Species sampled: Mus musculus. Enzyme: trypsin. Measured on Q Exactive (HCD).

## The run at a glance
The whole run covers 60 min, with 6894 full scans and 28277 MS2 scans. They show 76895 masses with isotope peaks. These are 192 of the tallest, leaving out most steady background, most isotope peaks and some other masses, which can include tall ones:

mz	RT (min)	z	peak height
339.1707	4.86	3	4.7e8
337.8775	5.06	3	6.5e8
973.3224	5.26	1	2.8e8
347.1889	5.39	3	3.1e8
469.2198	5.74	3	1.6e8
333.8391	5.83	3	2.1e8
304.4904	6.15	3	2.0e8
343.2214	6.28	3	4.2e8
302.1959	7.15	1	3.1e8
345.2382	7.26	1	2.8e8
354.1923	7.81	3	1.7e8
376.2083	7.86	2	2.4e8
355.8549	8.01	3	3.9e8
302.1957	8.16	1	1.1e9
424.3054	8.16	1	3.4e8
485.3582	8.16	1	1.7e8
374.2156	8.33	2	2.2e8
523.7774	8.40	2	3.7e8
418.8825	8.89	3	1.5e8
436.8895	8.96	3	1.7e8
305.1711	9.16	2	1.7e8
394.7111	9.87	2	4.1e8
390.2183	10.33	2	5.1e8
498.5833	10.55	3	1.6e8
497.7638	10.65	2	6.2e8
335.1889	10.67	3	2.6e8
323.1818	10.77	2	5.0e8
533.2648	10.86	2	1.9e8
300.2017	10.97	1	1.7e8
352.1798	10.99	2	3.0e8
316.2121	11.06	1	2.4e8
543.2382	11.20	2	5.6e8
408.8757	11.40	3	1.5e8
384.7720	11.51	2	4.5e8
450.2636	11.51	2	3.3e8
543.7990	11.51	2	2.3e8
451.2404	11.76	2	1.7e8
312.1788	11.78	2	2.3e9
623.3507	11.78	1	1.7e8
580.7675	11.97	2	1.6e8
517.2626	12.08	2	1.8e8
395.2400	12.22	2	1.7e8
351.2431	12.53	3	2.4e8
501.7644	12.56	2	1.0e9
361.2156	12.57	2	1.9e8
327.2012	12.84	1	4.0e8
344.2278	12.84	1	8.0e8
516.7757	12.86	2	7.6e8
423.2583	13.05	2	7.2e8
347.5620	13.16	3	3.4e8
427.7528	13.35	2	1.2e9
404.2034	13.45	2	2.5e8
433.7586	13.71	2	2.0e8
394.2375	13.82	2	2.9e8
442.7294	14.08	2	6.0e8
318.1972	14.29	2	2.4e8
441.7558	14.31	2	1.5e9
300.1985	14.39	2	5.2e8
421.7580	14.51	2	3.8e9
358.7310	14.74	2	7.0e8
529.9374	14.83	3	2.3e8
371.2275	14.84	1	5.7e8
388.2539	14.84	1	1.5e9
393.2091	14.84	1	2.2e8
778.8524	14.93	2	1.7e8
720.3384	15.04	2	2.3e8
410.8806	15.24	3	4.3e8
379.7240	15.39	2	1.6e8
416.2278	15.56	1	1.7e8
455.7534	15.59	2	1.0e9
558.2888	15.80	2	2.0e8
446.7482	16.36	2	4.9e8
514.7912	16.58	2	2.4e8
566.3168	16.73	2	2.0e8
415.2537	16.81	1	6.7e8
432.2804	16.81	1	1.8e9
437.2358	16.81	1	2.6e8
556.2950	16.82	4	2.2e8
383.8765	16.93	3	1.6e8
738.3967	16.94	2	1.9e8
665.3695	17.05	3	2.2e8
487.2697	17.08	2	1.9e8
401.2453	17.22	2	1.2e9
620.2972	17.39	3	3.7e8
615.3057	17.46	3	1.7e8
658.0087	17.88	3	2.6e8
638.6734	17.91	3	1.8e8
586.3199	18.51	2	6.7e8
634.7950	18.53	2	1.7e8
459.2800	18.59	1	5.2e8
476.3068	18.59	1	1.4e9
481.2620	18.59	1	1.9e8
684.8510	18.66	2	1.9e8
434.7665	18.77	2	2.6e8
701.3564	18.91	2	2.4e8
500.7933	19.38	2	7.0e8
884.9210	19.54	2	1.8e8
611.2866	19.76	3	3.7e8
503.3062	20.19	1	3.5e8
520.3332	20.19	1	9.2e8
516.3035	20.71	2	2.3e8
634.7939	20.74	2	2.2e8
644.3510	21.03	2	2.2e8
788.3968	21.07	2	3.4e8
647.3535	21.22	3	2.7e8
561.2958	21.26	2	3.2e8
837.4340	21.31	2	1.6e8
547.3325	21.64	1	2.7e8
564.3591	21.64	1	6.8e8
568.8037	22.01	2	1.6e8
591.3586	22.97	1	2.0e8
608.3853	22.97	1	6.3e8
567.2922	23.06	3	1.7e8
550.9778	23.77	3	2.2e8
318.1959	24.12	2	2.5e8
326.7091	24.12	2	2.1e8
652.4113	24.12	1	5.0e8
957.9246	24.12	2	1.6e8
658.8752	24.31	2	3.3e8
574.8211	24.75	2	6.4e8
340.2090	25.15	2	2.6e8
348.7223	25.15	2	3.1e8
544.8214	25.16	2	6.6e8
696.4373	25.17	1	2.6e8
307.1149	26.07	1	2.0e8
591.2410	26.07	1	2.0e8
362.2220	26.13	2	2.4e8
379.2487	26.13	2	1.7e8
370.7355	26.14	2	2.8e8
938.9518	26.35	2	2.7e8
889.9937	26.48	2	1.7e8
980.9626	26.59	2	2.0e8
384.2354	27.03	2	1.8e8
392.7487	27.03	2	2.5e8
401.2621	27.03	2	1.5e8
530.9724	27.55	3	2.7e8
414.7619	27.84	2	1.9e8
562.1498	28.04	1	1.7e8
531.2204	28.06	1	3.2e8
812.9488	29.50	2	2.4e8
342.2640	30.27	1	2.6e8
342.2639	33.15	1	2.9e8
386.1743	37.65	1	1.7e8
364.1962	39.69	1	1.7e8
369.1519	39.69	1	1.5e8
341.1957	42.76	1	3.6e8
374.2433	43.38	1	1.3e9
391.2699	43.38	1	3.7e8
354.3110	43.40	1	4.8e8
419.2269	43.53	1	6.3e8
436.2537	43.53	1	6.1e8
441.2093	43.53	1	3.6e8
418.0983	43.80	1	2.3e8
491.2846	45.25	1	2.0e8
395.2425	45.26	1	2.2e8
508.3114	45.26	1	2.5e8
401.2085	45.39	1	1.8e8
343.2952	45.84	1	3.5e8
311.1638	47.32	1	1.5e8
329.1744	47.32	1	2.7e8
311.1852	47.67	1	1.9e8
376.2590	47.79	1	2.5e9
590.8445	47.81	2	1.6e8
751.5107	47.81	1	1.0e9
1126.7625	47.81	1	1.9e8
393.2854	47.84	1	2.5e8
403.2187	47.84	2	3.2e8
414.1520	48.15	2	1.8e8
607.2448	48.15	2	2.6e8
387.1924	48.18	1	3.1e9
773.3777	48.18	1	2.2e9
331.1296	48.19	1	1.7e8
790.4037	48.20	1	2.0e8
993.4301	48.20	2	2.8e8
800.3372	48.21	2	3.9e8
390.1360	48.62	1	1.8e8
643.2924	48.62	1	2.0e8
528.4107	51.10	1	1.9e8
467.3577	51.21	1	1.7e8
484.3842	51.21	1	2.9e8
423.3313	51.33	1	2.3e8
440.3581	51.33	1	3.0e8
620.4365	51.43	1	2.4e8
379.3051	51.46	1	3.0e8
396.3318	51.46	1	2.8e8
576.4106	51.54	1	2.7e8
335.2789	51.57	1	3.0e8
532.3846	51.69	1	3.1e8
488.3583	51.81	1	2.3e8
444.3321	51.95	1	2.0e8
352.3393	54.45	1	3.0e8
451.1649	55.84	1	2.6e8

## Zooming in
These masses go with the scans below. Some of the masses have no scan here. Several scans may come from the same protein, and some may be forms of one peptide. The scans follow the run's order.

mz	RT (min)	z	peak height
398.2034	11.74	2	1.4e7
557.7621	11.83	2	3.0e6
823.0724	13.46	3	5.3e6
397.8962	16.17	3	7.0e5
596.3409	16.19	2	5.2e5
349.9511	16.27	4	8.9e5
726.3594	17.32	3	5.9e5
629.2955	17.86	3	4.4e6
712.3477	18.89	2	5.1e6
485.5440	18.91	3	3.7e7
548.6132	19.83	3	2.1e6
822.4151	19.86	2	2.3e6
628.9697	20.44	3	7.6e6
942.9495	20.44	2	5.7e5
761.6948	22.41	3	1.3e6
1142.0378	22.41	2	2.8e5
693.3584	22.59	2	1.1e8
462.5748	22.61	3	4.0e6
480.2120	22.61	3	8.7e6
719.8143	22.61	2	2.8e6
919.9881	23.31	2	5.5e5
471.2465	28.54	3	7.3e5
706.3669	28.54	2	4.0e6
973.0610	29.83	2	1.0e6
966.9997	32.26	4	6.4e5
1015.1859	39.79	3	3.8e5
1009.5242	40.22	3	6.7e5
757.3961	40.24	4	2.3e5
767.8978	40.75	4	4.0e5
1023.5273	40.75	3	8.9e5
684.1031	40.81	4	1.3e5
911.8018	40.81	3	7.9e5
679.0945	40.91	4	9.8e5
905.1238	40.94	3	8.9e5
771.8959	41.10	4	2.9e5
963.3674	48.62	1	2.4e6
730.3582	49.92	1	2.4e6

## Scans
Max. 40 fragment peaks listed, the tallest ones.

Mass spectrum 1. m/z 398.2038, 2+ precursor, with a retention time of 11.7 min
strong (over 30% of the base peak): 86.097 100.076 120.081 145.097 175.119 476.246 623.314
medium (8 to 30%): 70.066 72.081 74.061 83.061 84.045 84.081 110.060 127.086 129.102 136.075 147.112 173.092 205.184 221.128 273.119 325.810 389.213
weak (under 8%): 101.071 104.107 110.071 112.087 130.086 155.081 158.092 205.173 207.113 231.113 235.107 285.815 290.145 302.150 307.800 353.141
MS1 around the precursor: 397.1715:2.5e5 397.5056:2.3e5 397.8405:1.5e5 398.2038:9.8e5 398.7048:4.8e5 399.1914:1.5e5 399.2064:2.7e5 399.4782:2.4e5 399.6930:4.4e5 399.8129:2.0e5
Identified fragments: 72.081: imm V, 74.061: imm T, 112.087: imm R-NH3, 120.081: imm F, 145.097: a2, 155.081: b2-H2O, 158.092: y1-NH3, 173.092: b2, 175.119: y1, 207.113: internal-FS-CO, 235.107: internal-FS, 273.119: y2-NH3, 290.145: y2, 302.150: b3-H2O, 389.213: y3, 476.246: y4, 623.314: y5
Proposed peptide: ATFSVDR
Assignment confidence: firm, 99%

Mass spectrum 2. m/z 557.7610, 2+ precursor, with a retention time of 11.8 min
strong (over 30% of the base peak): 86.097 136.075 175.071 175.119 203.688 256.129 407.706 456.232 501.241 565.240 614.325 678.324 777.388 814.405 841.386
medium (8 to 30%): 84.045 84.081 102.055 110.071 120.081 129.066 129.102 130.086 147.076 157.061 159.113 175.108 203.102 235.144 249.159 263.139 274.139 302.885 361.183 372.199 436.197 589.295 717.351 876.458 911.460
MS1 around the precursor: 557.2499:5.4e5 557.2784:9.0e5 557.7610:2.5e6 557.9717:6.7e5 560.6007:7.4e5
Identified fragments: 84.045: imm E-H2O, 86.097: imm L/I, 102.055: imm E, 136.075: imm Y, 147.076: a2, 157.061: b2-H2O, 175.071: b2, 175.119: y1, 256.129: b3-H2O, 274.139: b3, 372.199: y3-CH4SO, 436.197: y3, 501.241: y4-CH4SO, 565.240: y4, 614.325: y5-CH4SO, 678.324: y5, 777.388: y6-CH4SO, 841.386: y6, 876.458: y7-CH4SO
Proposed peptide: SSVYLEM(+15.99)NR
Assignment confidence: firm, 99%

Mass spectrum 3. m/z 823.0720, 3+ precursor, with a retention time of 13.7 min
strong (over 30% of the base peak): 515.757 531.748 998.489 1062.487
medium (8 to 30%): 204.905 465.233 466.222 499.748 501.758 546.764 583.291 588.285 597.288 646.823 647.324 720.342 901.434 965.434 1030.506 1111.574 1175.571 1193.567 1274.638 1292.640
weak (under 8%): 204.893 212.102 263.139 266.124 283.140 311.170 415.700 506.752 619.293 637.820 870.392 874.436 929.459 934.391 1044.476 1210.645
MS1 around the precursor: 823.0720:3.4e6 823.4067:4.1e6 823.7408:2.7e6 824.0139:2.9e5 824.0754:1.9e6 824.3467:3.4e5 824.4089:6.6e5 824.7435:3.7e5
Identified fragments: 546.764: y8(2+), 588.285: y9-H2O(2+), 597.288: y9(2+), 637.820: b10(2+), 1193.567: y9, 1274.638: b10
Proposed peptide: IWGNVTRWFNTC(+57.02)VRQ(+0.98)PEFR
Assignment confidence: speculative, 25%
Also possible: none of these, fair, 75%

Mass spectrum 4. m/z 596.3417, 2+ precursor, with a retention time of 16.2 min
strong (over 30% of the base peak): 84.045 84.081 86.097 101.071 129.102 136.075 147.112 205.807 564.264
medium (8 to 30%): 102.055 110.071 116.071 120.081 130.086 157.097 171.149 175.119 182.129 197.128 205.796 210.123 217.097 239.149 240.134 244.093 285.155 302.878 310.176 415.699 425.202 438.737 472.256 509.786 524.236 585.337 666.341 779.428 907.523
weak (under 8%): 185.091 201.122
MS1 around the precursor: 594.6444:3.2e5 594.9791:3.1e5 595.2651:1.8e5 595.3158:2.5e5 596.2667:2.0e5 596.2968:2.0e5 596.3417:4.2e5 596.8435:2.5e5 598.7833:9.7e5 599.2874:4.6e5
Identified fragments: 84.045: imm Q-NH3, 84.081: imm K-NH3, 86.097: imm L/I, 101.071: imm Q, 129.102: a2, 130.086: y1-NH3, 136.075: imm Y, 147.112: y1, 157.097: b2, 244.093: internal-QD, 285.155: b3, 310.176: y2, 425.202: y3, 509.786: y8-NH3(2+), 666.341: y5, 779.428: y6, 907.523: y7
Proposed peptide: GVQKILQDYK
Assignment confidence: firm, 99%

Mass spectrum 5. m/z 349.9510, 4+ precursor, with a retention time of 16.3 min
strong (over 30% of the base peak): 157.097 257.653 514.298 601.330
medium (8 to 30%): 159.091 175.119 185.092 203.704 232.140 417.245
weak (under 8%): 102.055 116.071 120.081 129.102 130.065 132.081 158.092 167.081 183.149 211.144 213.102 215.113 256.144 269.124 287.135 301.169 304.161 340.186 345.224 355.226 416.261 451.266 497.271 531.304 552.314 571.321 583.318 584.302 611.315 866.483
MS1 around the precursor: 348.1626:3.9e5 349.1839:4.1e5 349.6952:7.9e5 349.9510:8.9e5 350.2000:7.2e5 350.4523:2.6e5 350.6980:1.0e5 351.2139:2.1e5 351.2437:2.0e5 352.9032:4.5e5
Identified fragments: 102.055: imm E, 158.092: y1-NH3, 159.091: imm W, 175.119: y1, 215.113: y2-NH3, 232.140: y2, 345.224: y3, 531.304: y4, 866.483: b8
Proposed peptide: QRPGKGLEWIGR
Assignment confidence: tentative, 60%
Also possible: KRPGQGLEWIGR, speculative, 30%

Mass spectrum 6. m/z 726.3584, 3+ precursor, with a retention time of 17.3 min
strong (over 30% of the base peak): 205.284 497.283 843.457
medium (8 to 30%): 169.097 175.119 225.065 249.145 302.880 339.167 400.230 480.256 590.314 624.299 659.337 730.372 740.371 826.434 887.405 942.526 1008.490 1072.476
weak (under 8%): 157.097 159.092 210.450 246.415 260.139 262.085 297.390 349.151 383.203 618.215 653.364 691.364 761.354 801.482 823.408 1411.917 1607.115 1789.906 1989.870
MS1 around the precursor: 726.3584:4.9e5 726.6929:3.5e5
Identified fragments: 175.119: y1, 249.145: y5(2+), 262.085: internal-M(+15.99)N, 349.151: internal-YGQ, 383.203: y4-NH3, 400.230: y4, 480.256: y5-NH3, 497.283: y5, 659.337: b6, 730.372: b7, 740.371: y7, 823.408: y8-CH4SO, 826.434: b8-NH3, 843.457: b8, 887.405: y8, 942.526: b9, 1008.490: y10-CH4SO, 1072.476: y10
Proposed peptide: DATSK(+57.02)VALVYGQM(+15.99)NEPPGAR
Assignment confidence: fair, 70%
Also possible: none of these, speculative, 30%

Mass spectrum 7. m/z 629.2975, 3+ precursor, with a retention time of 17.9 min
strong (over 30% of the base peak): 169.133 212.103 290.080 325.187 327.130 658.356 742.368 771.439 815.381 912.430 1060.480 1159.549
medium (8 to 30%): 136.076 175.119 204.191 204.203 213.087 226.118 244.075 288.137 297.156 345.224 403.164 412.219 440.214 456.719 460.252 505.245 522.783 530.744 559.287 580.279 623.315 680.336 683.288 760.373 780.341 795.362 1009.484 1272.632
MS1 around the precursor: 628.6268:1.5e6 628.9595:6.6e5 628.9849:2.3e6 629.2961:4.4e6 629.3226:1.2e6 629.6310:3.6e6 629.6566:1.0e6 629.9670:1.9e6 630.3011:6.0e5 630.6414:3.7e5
Identified fragments: 136.076: imm Y, 175.119: y1, 288.137: b2, 325.187: internal-PNI, 327.130: internal-DPN, 345.224: y3, 403.164: b3, 440.214: internal-DPNI, 460.252: y4, 530.744: y9(2+), 580.279: y10(2+), 623.315: y5, 742.368: y13(2+), 760.373: y6, 1060.480: y9, 1159.549: y10, 1272.632: y11
Proposed peptide: (+43.01)-IMDPNIVGNEHYDVAR
Assignment confidence: fair, 80%
Also possible: none of these, speculative, 20%

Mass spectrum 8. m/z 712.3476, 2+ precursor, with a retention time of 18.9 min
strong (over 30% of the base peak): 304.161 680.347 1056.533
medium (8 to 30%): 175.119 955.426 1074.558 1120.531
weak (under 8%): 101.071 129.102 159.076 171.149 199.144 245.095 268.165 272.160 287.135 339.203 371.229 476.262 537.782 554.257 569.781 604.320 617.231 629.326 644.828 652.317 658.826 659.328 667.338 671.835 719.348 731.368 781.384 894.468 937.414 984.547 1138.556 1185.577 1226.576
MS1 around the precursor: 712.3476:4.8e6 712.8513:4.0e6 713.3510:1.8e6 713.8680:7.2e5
Identified fragments: -
Proposed peptide: no confident match

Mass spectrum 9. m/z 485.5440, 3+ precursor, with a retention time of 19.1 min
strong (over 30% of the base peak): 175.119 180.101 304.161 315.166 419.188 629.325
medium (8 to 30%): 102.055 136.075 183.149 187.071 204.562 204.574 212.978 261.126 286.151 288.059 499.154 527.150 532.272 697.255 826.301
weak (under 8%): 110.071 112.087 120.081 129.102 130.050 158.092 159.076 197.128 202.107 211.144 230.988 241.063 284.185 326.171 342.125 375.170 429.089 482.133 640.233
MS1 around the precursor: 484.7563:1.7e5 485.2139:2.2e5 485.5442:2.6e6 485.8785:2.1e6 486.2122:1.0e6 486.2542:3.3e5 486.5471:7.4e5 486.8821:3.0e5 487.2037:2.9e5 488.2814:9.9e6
Identified fragments: -
Proposed peptide: not identified

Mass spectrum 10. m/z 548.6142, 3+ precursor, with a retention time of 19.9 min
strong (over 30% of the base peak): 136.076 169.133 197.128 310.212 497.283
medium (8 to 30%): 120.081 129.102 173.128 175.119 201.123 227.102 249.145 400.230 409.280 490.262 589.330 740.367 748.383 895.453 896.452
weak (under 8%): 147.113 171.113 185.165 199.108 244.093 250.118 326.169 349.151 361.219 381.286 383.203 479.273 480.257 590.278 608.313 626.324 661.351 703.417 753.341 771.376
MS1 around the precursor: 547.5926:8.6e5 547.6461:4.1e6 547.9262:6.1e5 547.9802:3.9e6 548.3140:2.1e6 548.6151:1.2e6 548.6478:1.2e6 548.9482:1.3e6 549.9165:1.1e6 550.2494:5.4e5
Identified fragments: 136.076: imm Y, 169.133: a2, 175.119: y1, 197.128: b2, 199.108: internal-EP-CO, 227.102: internal-EP, 244.093: internal-NE, 249.145: y5(2+), 310.212: b3, 349.151: internal-YGQ, 381.286: a4, 383.203: y4-NH3, 400.230: y4, 409.280: b4, 480.257: y5-NH3, 497.283: y5, 608.313: y6-H2O, 626.324: y6, 740.367: y7
Proposed peptide: (+26.02)-VALVYGQM(+15.99)NEPPGAR
Assignment confidence: good, 90%

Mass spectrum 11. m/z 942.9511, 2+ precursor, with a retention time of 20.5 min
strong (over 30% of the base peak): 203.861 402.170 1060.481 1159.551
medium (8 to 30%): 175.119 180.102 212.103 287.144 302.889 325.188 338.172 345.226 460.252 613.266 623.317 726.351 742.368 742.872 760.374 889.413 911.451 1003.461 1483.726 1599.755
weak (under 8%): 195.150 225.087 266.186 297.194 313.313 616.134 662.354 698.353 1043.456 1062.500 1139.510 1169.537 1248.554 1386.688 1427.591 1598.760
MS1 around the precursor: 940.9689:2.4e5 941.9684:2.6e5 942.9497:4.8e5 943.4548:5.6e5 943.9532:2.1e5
Identified fragments: 175.119: y1, 212.103: internal-PN, 287.144: b2, 325.188: internal-PNI, 338.172: b3-CH4SO, 345.226: y3, 402.170: b3, 460.252: y4, 613.266: b5, 623.317: y5, 662.354: b6-CH4SO, 698.353: a6, 726.351: b6, 742.368: y13(2+), 742.872: y13(2+)+i, 760.374: y6, 889.413: y7, 1003.461: y8, 1043.456: y9-NH3, 1060.481: y9, 1159.551: y10, 1386.688: y12, 1483.726: y13, 1598.760: y14
Proposed peptide: (+26.02)-IM(+15.99)DPNIVGNEHYDVAR
Assignment confidence: good, 90%

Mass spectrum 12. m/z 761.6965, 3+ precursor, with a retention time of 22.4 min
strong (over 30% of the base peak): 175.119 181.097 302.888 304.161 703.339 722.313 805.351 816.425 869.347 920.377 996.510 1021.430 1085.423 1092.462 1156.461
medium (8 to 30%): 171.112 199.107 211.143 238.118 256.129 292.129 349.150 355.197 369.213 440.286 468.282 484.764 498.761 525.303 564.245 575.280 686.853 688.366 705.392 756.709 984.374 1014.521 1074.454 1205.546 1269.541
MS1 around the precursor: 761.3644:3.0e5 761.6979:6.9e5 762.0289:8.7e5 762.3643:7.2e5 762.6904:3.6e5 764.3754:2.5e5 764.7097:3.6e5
Identified fragments: 171.112: internal-AV, 175.119: y1, 181.097: internal-PT-H2O, 199.107: internal-PT, 211.143: b2, 238.118: internal-PSA-H2O, 256.129: internal-PSA, 292.129: internal-YQ, 304.161: y2, 349.150: internal-GYQ, 355.197: internal-PSAV, 369.213: b4, 440.286: a5, 468.282: b5, 525.303: b6, 564.245: y4, 575.280: internal-PSAVGY, 688.366: b7, 722.313: y6, 805.351: y7-CH4SO, 816.425: b8, 869.347: y7, 920.377: y8-CH4SO, 984.374: y8, 996.510: b10-H2O, 1014.521: b10, 1021.430: y9-CH4SO, 1085.423: y9, 1092.462: y10-CH4SO, 1156.461: y10, 1205.546: y11-CH4SO, 1269.541: y11
Proposed peptide: IPSAVGYQPTLATDM(+15.99)GTMQ(+0.98)ER
Assignment confidence: firm, 98%

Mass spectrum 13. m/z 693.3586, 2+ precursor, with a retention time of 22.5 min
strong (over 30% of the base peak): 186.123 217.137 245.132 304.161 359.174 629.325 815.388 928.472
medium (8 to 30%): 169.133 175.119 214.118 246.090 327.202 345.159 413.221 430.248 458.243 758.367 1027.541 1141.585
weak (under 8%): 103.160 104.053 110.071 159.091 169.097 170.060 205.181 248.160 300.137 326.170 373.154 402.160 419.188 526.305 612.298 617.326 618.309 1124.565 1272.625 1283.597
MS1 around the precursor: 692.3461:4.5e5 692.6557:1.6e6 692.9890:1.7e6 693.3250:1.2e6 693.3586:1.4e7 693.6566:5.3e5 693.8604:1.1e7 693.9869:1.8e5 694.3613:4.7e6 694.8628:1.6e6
Identified fragments: 104.053: imm M, 175.119: y1, 186.123: internal-NV-CO, 214.118: internal-NV, 217.137: a2, 245.132: b2, 246.090: internal-MN, 304.161: y2, 326.170: internal-PID, 327.202: internal-NVI, 345.159: internal-MNV, 359.174: b3, 402.160: y3-NH3, 419.188: y3, 430.248: a4, 458.243: b4, 612.298: y5-NH3, 629.325: y5, 758.367: y6, 815.388: y7, 928.472: y8, 1027.541: y9, 1124.565: y10-NH3, 1141.585: y10, 1272.625: y11
Proposed peptide: IMNVIGEPIDER
Assignment confidence: firm, 99%

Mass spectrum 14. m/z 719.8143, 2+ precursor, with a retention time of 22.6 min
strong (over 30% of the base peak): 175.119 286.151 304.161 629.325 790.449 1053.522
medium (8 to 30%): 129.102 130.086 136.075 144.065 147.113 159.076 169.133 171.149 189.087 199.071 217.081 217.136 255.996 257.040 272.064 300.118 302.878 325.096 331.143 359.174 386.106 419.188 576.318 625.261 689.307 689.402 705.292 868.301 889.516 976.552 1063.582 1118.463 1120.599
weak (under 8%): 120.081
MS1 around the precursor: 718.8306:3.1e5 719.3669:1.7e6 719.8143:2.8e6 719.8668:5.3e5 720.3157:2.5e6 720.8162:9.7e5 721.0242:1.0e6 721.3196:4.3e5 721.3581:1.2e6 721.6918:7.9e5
Against scan 13, this peptide measures about 52.91 Da heavier. Shared peaks include that scan's b3, y1, y2, y3 and y5. Shifted by that mass: scan 13's y7 to 868.301.
Identified fragments: 175.119: y1, 217.136: a2, 286.151: y2-H2O, 304.161: y2, 359.174: b3, 419.188: y3, 629.325: y5, 868.301: y7
Proposed peptide: IMNVIGEPIDER, carrying an iron(III) ion in place of three protons (+52.911 Da) at an undetermined site
Assignment confidence: good, 90%

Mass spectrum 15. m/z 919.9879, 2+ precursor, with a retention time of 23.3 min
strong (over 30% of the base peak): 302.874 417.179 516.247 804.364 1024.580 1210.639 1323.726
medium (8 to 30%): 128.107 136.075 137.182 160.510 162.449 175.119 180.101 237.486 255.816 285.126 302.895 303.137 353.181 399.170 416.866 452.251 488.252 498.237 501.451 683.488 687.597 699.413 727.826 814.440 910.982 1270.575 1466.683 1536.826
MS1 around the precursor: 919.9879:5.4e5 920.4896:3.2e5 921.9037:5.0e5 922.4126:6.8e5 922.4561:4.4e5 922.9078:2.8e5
Identified fragments: 128.107: a1, 285.126: b2-H2O, 303.137: b2, 353.181: b3-CH4SO, 399.170: b3-H2O, 417.179: b3, 452.251: b4-CH4SO, 488.252: a4, 498.237: b4-H2O, 516.247: b4, 699.413: y6, 814.440: y7, 910.982: prec-H2O(2+), 1024.580: y9, 1210.639: y11, 1323.726: y12, 1536.826: y14
Proposed peptide: (+42.01)-IM(+15.99)NVIGEPIDERGPIK
Assignment confidence: tentative, 40%
Also possible: none of these, tentative, 60%

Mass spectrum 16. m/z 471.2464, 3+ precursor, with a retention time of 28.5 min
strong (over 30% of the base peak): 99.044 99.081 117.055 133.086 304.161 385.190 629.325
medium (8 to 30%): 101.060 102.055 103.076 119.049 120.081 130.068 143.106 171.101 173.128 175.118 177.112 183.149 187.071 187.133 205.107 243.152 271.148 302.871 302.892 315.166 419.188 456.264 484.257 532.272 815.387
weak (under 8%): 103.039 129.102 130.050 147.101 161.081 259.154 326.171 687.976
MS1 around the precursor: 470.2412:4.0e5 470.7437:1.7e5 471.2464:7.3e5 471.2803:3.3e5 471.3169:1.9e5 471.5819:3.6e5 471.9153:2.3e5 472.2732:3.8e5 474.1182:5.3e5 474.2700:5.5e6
Compared with scan 13, this peptide measures about 26.01 Da heavier. The peaks in common include that scan's y1, y2, y3, y5 and y7. Shifted by that mass: scan 13's b2 to 271.148, b3 to 385.190, b4 to 484.257.
Identified fragments: 102.055: imm E, 175.118: y1, 187.071: internal-GE, 243.152: a2, 271.148: b2, 304.161: y2, 315.166: y5(2+), 326.171: internal-PID, 385.190: b3, 419.188: y3, 456.264: a4, 484.257: b4, 532.272: y4, 629.325: y5, 815.387: y7
Proposed peptide: (+26.02)-IMNVIGEPIDER
Assignment confidence: good, 90%

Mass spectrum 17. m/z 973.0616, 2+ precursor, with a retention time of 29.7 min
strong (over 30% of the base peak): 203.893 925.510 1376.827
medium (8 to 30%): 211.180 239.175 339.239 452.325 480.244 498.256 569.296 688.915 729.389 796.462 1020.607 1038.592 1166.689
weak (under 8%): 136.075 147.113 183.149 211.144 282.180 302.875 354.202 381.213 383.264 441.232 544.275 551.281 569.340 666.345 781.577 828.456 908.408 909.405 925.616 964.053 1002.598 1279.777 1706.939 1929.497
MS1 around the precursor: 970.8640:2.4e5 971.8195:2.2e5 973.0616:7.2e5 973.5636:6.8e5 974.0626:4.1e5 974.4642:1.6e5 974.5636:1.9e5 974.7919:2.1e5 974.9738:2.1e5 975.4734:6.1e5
Identified fragments: 183.149: internal-PI-CO, 211.144: internal-PI, 211.180: a2, 239.175: b2, 282.180: internal-API, 339.239: internal-PIK, 354.202: b3, 441.232: b4, 452.325: internal-PIKI, 480.244: b5-H2O, 498.256: b5, 551.281: b6-H2O, 569.296: b6, 666.345: b7, 688.915: y13(2+), 729.389: y7, 796.462: y16(2+), 828.456: y8, 925.510: y9, 964.053: prec-H2O(2+), 1002.598: b10-H2O, 1020.607: b10, 1038.592: y10, 1166.689: y11, 1279.777: y12, 1376.827: y13, 1706.939: y17
Proposed peptide: (+26.02)-VLDSGAPIKIPVGPETLGR
Assignment confidence: fair, 75%
Also possible: none of these, speculative, 25%

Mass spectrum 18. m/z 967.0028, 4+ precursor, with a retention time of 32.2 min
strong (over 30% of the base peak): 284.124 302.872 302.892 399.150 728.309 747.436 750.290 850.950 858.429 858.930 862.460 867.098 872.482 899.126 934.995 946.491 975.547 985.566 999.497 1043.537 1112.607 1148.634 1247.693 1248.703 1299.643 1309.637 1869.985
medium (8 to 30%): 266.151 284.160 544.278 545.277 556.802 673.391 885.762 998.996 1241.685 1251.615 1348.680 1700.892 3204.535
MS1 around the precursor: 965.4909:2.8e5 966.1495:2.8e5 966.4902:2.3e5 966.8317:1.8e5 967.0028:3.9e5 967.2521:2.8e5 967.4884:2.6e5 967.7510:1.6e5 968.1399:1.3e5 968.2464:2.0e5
Identified fragments: 266.151: internal-PAP, 284.124: internal-PAD, 399.150: internal-PADD, 556.802: y10(2+), 673.391: b7, 747.436: y7, 850.950: y16(2+), 862.460: y8, 872.482: b9, 934.995: y18(2+), 975.547: y9, 985.566: b10, 998.996: b19(2+), 999.497: b19(2+)+i, 1112.607: y10, 1148.634: b11, 1247.693: b12, 1248.703: b12+i, 1309.637: y25(2+), 1700.892: y16
Proposed peptide: KGSITSVQAIYVPADDLTDPAPATTFAHLDATTVLSR + a sodium ion in place of a proton (+21.982 Da) (site open)
Assignment confidence: tentative, 40%
Also possible: none of these, tentative, 60%

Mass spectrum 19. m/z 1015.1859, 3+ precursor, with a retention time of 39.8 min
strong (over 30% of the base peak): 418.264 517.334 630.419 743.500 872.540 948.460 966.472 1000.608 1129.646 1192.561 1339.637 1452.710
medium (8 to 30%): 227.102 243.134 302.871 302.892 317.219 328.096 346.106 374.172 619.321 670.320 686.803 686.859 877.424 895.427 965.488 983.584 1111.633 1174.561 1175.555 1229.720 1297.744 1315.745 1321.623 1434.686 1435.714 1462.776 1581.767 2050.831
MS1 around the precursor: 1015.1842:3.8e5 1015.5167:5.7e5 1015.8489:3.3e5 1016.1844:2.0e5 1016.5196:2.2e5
Identified fragments: 227.102: internal-PE, 243.134: internal-IE, 317.219: y3, 374.172: internal-PEF, 418.264: y4, 517.334: y5, 619.321: internal-PIHAEA, 630.419: y6, 670.320: b12(2+), 743.500: y7, 872.540: y8, 877.424: b8-H2O, 895.427: b8, 948.460: b9-H2O, 966.472: b9, 983.584: y9-NH3, 1000.608: y9, 1111.633: y10-H2O, 1129.646: y10, 1174.561: b11-H2O, 1175.555: b11-H2O+i, 1192.561: b11, 1297.744: y12-H2O, 1315.745: y12, 1321.623: b12-H2O, 1339.637: b12, 1434.686: b13-H2O, 1452.710: b13, 1462.776: y13, 1581.767: b14
Proposed peptide: Q(+0.98)FAPIHAEAPEFIEM(+15.99)SVEQEILVTGIK
Assignment confidence: good, 95%

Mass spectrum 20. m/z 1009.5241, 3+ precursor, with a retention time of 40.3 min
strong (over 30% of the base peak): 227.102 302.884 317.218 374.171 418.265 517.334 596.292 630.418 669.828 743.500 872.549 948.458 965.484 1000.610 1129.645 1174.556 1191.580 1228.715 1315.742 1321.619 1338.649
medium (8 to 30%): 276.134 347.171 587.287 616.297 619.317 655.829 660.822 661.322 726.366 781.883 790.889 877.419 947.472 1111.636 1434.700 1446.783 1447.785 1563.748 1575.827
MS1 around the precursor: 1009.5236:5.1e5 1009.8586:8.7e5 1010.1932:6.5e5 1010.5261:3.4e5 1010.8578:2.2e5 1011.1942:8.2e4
Relative to scan 19, this peptide measures about 16.99 Da lighter. The peaks in common include scan 19's y4, y5, y6, y7, y8, y9, y10 and y12.
Identified fragments: 227.102: internal-PE, 276.134: b2, 317.218: y3, 347.171: b3, 374.171: internal-PEF, 418.265: y4, 517.334: y5, 587.287: b11-H2O(2+), 596.292: b11(2+), 616.297: internal-PEFIE, 619.317: internal-PIHAEA, 630.418: y6, 660.822: b12-H2O(2+), 661.322: b12-H2O(2+)+i, 669.828: b12(2+), 726.366: b13(2+), 743.500: y7, 781.883: b14-H2O(2+), 790.889: b14(2+), 872.549: y8, 877.419: b8-NH3, 947.472: b9-H2O, 948.458: b9-NH3, 965.484: b9, 1000.610: y9, 1111.636: y10-H2O, 1129.645: y10, 1174.556: b11-NH3, 1191.580: b11, 1228.715: y11, 1315.742: y12, 1321.619: b12-NH3, 1338.649: b12, 1434.700: b13-NH3, 1446.783: y13, 1447.785: y13+i, 1563.748: b14-NH3, 1575.827: y14
Proposed peptide: QFAPIHAEAPEFIEMSVEQEILVTGIK
Assignment confidence: firm, 99%

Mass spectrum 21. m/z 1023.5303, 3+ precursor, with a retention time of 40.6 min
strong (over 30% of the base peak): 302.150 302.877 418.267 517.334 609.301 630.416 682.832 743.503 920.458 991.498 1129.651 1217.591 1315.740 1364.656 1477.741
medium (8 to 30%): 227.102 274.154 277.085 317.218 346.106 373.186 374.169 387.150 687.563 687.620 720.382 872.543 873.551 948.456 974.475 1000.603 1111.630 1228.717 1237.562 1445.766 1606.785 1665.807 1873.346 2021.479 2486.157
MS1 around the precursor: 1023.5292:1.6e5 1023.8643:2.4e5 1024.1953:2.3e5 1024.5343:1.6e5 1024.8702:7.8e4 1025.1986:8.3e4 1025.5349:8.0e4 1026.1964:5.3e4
Against scan 19, this peptide measures about 25.03 Da heavier. The peaks in common include scan 19's y4, y5, y6, y7, y8, y9, y10 and y12. Shifted by that mass, divided by the ion's charge: scan 19's b8 to 920.458, b9 to 991.498, b11 to 1217.591, b12 to 1364.656, b12(2+) to 682.832.
Identified fragments: 227.102: internal-PE, 274.154: a2, 277.085: internal-EM(+15.99), 302.150: b2, 317.218: y3, 373.186: b3, 374.169: internal-PEF, 387.150: internal-EQE, 418.267: y4, 517.334: y5, 609.301: b11(2+), 630.416: y6, 682.832: b12(2+), 720.382: b6, 743.503: y7, 872.543: y8, 873.551: y8+i, 920.458: b8, 974.475: b9-NH3, 991.498: b9, 1000.603: y9, 1111.630: y10-H2O, 1129.651: y10, 1217.591: b11, 1228.717: y11, 1315.740: y12, 1364.656: b12, 1445.766: y13-NH3, 1477.741: b13, 1606.785: b14
Proposed peptide: (+26.02)-QFAPIHAEAPEFIEM(+15.99)SVEQEILVTGIK
Assignment confidence: good, 90%

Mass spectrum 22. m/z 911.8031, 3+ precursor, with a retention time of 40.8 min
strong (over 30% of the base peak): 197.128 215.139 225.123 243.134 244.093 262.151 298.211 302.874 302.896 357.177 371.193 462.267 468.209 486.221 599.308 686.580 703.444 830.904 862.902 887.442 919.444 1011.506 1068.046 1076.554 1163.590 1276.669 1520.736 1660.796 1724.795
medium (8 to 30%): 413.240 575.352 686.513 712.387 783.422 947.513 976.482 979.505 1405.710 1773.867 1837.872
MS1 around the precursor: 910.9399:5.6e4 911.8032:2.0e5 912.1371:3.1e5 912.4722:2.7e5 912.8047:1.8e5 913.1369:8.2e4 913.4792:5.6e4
Identified fragments: 215.139: a2, 225.123: b2-H2O, 243.134: b2, 244.093: internal-QD, 262.151: y2, 298.211: internal-IIA, 357.177: internal-LQD, 371.193: b3, 413.240: internal-DIIA, 462.267: y4, 468.209: b4-H2O, 486.221: b4, 575.352: y5, 599.308: b5, 703.444: y6, 712.387: b6, 783.422: b7, 830.904: y15-CH4SO(2+), 862.902: y15(2+), 887.442: y16-CH4SO(2+), 919.444: y16(2+), 947.513: y8, 979.505: y18-CH4SO(2+), 1011.506: y18(2+), 1068.046: y19(2+), 1076.554: y9, 1163.590: y10, 1276.669: y11, 1405.710: y12, 1520.736: y13, 1660.796: y15-CH4SO, 1724.795: y15, 1837.872: y16
Proposed peptide: (+42.01)-SLQDIIAILGM(+15.99)DELSEEDKLTVSR
Assignment confidence: good, 90%

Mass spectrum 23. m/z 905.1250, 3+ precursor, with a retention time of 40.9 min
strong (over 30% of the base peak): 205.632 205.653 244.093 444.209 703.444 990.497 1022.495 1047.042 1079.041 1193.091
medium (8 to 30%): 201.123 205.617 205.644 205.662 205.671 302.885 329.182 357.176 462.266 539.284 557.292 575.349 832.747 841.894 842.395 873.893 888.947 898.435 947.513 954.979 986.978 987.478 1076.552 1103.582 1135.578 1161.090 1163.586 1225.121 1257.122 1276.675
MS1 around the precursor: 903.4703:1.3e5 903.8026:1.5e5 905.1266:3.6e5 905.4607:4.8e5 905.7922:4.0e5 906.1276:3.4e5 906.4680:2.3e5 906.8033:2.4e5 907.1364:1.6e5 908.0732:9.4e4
Against scan 22, this peptide measures about 20.03 Da lighter. The peaks in common include scan 22's y4, y5, y6, y8, y9, y10 and y11.
Identified fragments: 201.123: b2, 244.093: internal-QD, 329.182: b3, 357.176: internal-LQD, 444.209: b4, 462.266: y4, 539.284: b5-H2O, 557.292: b5, 575.349: y5, 703.444: y6, 841.894: y15-CH4SO(2+), 842.395: y15-CH4SO(2+)+i, 873.893: y15(2+), 947.513: y8, 954.979: y17-CH4SO(2+), 986.978: y17(2+), 987.478: y17(2+)+i, 990.497: y18-CH4SO(2+), 1022.495: y18(2+), 1047.042: y19-CH4SO(2+), 1076.552: y9, 1079.041: y19(2+), 1103.582: y20-CH4SO(2+), 1135.578: y20(2+), 1161.090: y21-CH4SO(2+), 1163.586: y10, 1193.091: y21(2+), 1225.121: y22-CH4SO(2+), 1257.122: y22(2+), 1276.675: y11
Proposed peptide: SLQDIIAILGM(+15.99)DELSEEDKLTVSR + a sodium ion in place of a proton (+21.982 Da) (site open)
Assignment confidence: good, 90%

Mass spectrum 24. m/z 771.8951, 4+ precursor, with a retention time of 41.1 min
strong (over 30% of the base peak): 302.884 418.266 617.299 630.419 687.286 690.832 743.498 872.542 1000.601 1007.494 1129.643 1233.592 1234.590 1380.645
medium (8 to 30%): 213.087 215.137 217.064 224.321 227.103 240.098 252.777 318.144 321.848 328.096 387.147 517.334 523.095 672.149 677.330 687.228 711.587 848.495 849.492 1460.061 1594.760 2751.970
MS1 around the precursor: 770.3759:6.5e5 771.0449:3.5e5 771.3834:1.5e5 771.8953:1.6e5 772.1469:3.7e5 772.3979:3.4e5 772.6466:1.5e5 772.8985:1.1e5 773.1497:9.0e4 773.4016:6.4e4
Identified fragments: 227.103: internal-PE, 318.144: b2, 387.147: internal-EQE, 418.266: y4, 517.334: y5, 617.299: b11(2+), 630.419: y6, 690.832: b12(2+), 743.498: y7, 872.542: y8, 1000.601: y9, 1007.494: b9, 1129.643: y10, 1233.592: b11, 1234.590: b11+i, 1380.645: b12
Proposed peptide: (+42.01)-QFAPIHAEAPEFIEM(+15.99)SVEQEILVTGIK
Assignment confidence: speculative, 30%
Also possible: none of these, fair, 70%

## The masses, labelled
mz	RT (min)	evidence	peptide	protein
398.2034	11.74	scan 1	ATFSVDR	Ighv1-11
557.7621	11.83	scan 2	SSVYLEM(+15.99)NR	Ighv13-2
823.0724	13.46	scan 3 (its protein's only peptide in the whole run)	IWGNVTRWFNTC(+57.02)VRQ(+0.98)PEFR (only a guess)	Vars1, if the peptide is right (rests on one peptide)
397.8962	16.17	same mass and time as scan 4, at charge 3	GVQKILQDYK	Atp5f1b
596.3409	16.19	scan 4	GVQKILQDYK	Atp5f1b
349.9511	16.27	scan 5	QRPGKGLEWIGR (uncertain)	-
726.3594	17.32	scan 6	DATSK(+57.02)VALVYGQM(+15.99)NEPPGAR (uncertain)	Atp5f1b, if the peptide is right
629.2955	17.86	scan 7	(+43.01)-IMDPNIVGNEHYDVAR (uncertain)	Atp5f1b, if the peptide is right
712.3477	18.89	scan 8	unlabelled	-
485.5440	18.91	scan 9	unlabelled	-
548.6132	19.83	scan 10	(+26.02)-VALVYGQM(+15.99)NEPPGAR	Atp5f1b
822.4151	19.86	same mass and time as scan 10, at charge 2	(+26.02)-VALVYGQM(+15.99)NEPPGAR	Atp5f1b
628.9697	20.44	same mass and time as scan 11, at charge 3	(+26.02)-IM(+15.99)DPNIVGNEHYDVAR	Atp5f1b
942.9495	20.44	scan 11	(+26.02)-IM(+15.99)DPNIVGNEHYDVAR	Atp5f1b
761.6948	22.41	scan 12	IPSAVGYQPTLATDM(+15.99)GTMQ(+0.98)ER	Atp5f1b
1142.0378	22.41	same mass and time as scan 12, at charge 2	IPSAVGYQPTLATDM(+15.99)GTMQ(+0.98)ER	Atp5f1b
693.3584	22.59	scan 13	IMNVIGEPIDER	Atp5f1b
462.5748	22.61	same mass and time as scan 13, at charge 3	IMNVIGEPIDER	Atp5f1b
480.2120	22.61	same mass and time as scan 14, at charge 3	IMNVIGEPIDER with an iron(III) ion in place of three protons (+52.911 Da) (unlocalised)	Atp5f1b
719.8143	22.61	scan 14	IMNVIGEPIDER, carrying an iron(III) ion in place of three protons (+52.911 Da) at an undetermined site	Atp5f1b
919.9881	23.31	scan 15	(+42.01)-IM(+15.99)NVIGEPIDERGPIK (only a guess)	Atp5f1b, if the peptide is right
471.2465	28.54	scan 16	(+26.02)-IMNVIGEPIDER	Atp5f1b
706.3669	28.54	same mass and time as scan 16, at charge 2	(+26.02)-IMNVIGEPIDER	Atp5f1b
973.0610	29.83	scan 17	(+26.02)-VLDSGAPIKIPVGPETLGR (uncertain)	Atp5f1b, if the peptide is right
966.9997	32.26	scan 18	KGSITSVQAIYVPADDLTDPAPATTFAHLDATTVLSR with a sodium ion in place of a proton (+21.982 Da); the site is not settled (only a guess)	Atp5f1b, if the peptide is right
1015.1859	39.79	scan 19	Q(+0.98)FAPIHAEAPEFIEM(+15.99)SVEQEILVTGIK	Atp5f1b
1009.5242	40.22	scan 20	QFAPIHAEAPEFIEMSVEQEILVTGIK	Atp5f1b
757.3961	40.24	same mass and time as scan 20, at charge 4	QFAPIHAEAPEFIEMSVEQEILVTGIK	Atp5f1b
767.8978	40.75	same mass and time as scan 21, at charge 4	(+26.02)-QFAPIHAEAPEFIEM(+15.99)SVEQEILVTGIK	Atp5f1b
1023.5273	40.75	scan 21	(+26.02)-QFAPIHAEAPEFIEM(+15.99)SVEQEILVTGIK	Atp5f1b
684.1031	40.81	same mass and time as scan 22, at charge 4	(+42.01)-SLQDIIAILGM(+15.99)DELSEEDKLTVSR	Atp5f1b
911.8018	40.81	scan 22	(+42.01)-SLQDIIAILGM(+15.99)DELSEEDKLTVSR	Atp5f1b
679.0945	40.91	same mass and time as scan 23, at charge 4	SLQDIIAILGM(+15.99)DELSEEDKLTVSR + a sodium ion in place of a proton (+21.982 Da) (site open)	Atp5f1b
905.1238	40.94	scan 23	SLQDIIAILGM(+15.99)DELSEEDKLTVSR, carrying a sodium ion in place of a proton (+21.982 Da) at an undetermined site	Atp5f1b
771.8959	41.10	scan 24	(+42.01)-QFAPIHAEAPEFIEM(+15.99)SVEQEILVTGIK (only a guess)	Atp5f1b, if the peptide is right
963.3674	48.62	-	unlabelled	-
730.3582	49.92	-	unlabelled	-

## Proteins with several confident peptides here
- Scans 4, 10, 11, 12, 13, 14, 16, 19, 20, 21, 22 and 23: 7 peptides of ATP synthase F(1) complex catalytic subunit beta, mitochondrial (Atp5f1b, P56480). These scans cover residues 144-155, 162-188, 265-279, 325-345 and 407-456 of its 529 residues. Scans 6, 7, 15, 17, 18 and 24 may belong here too.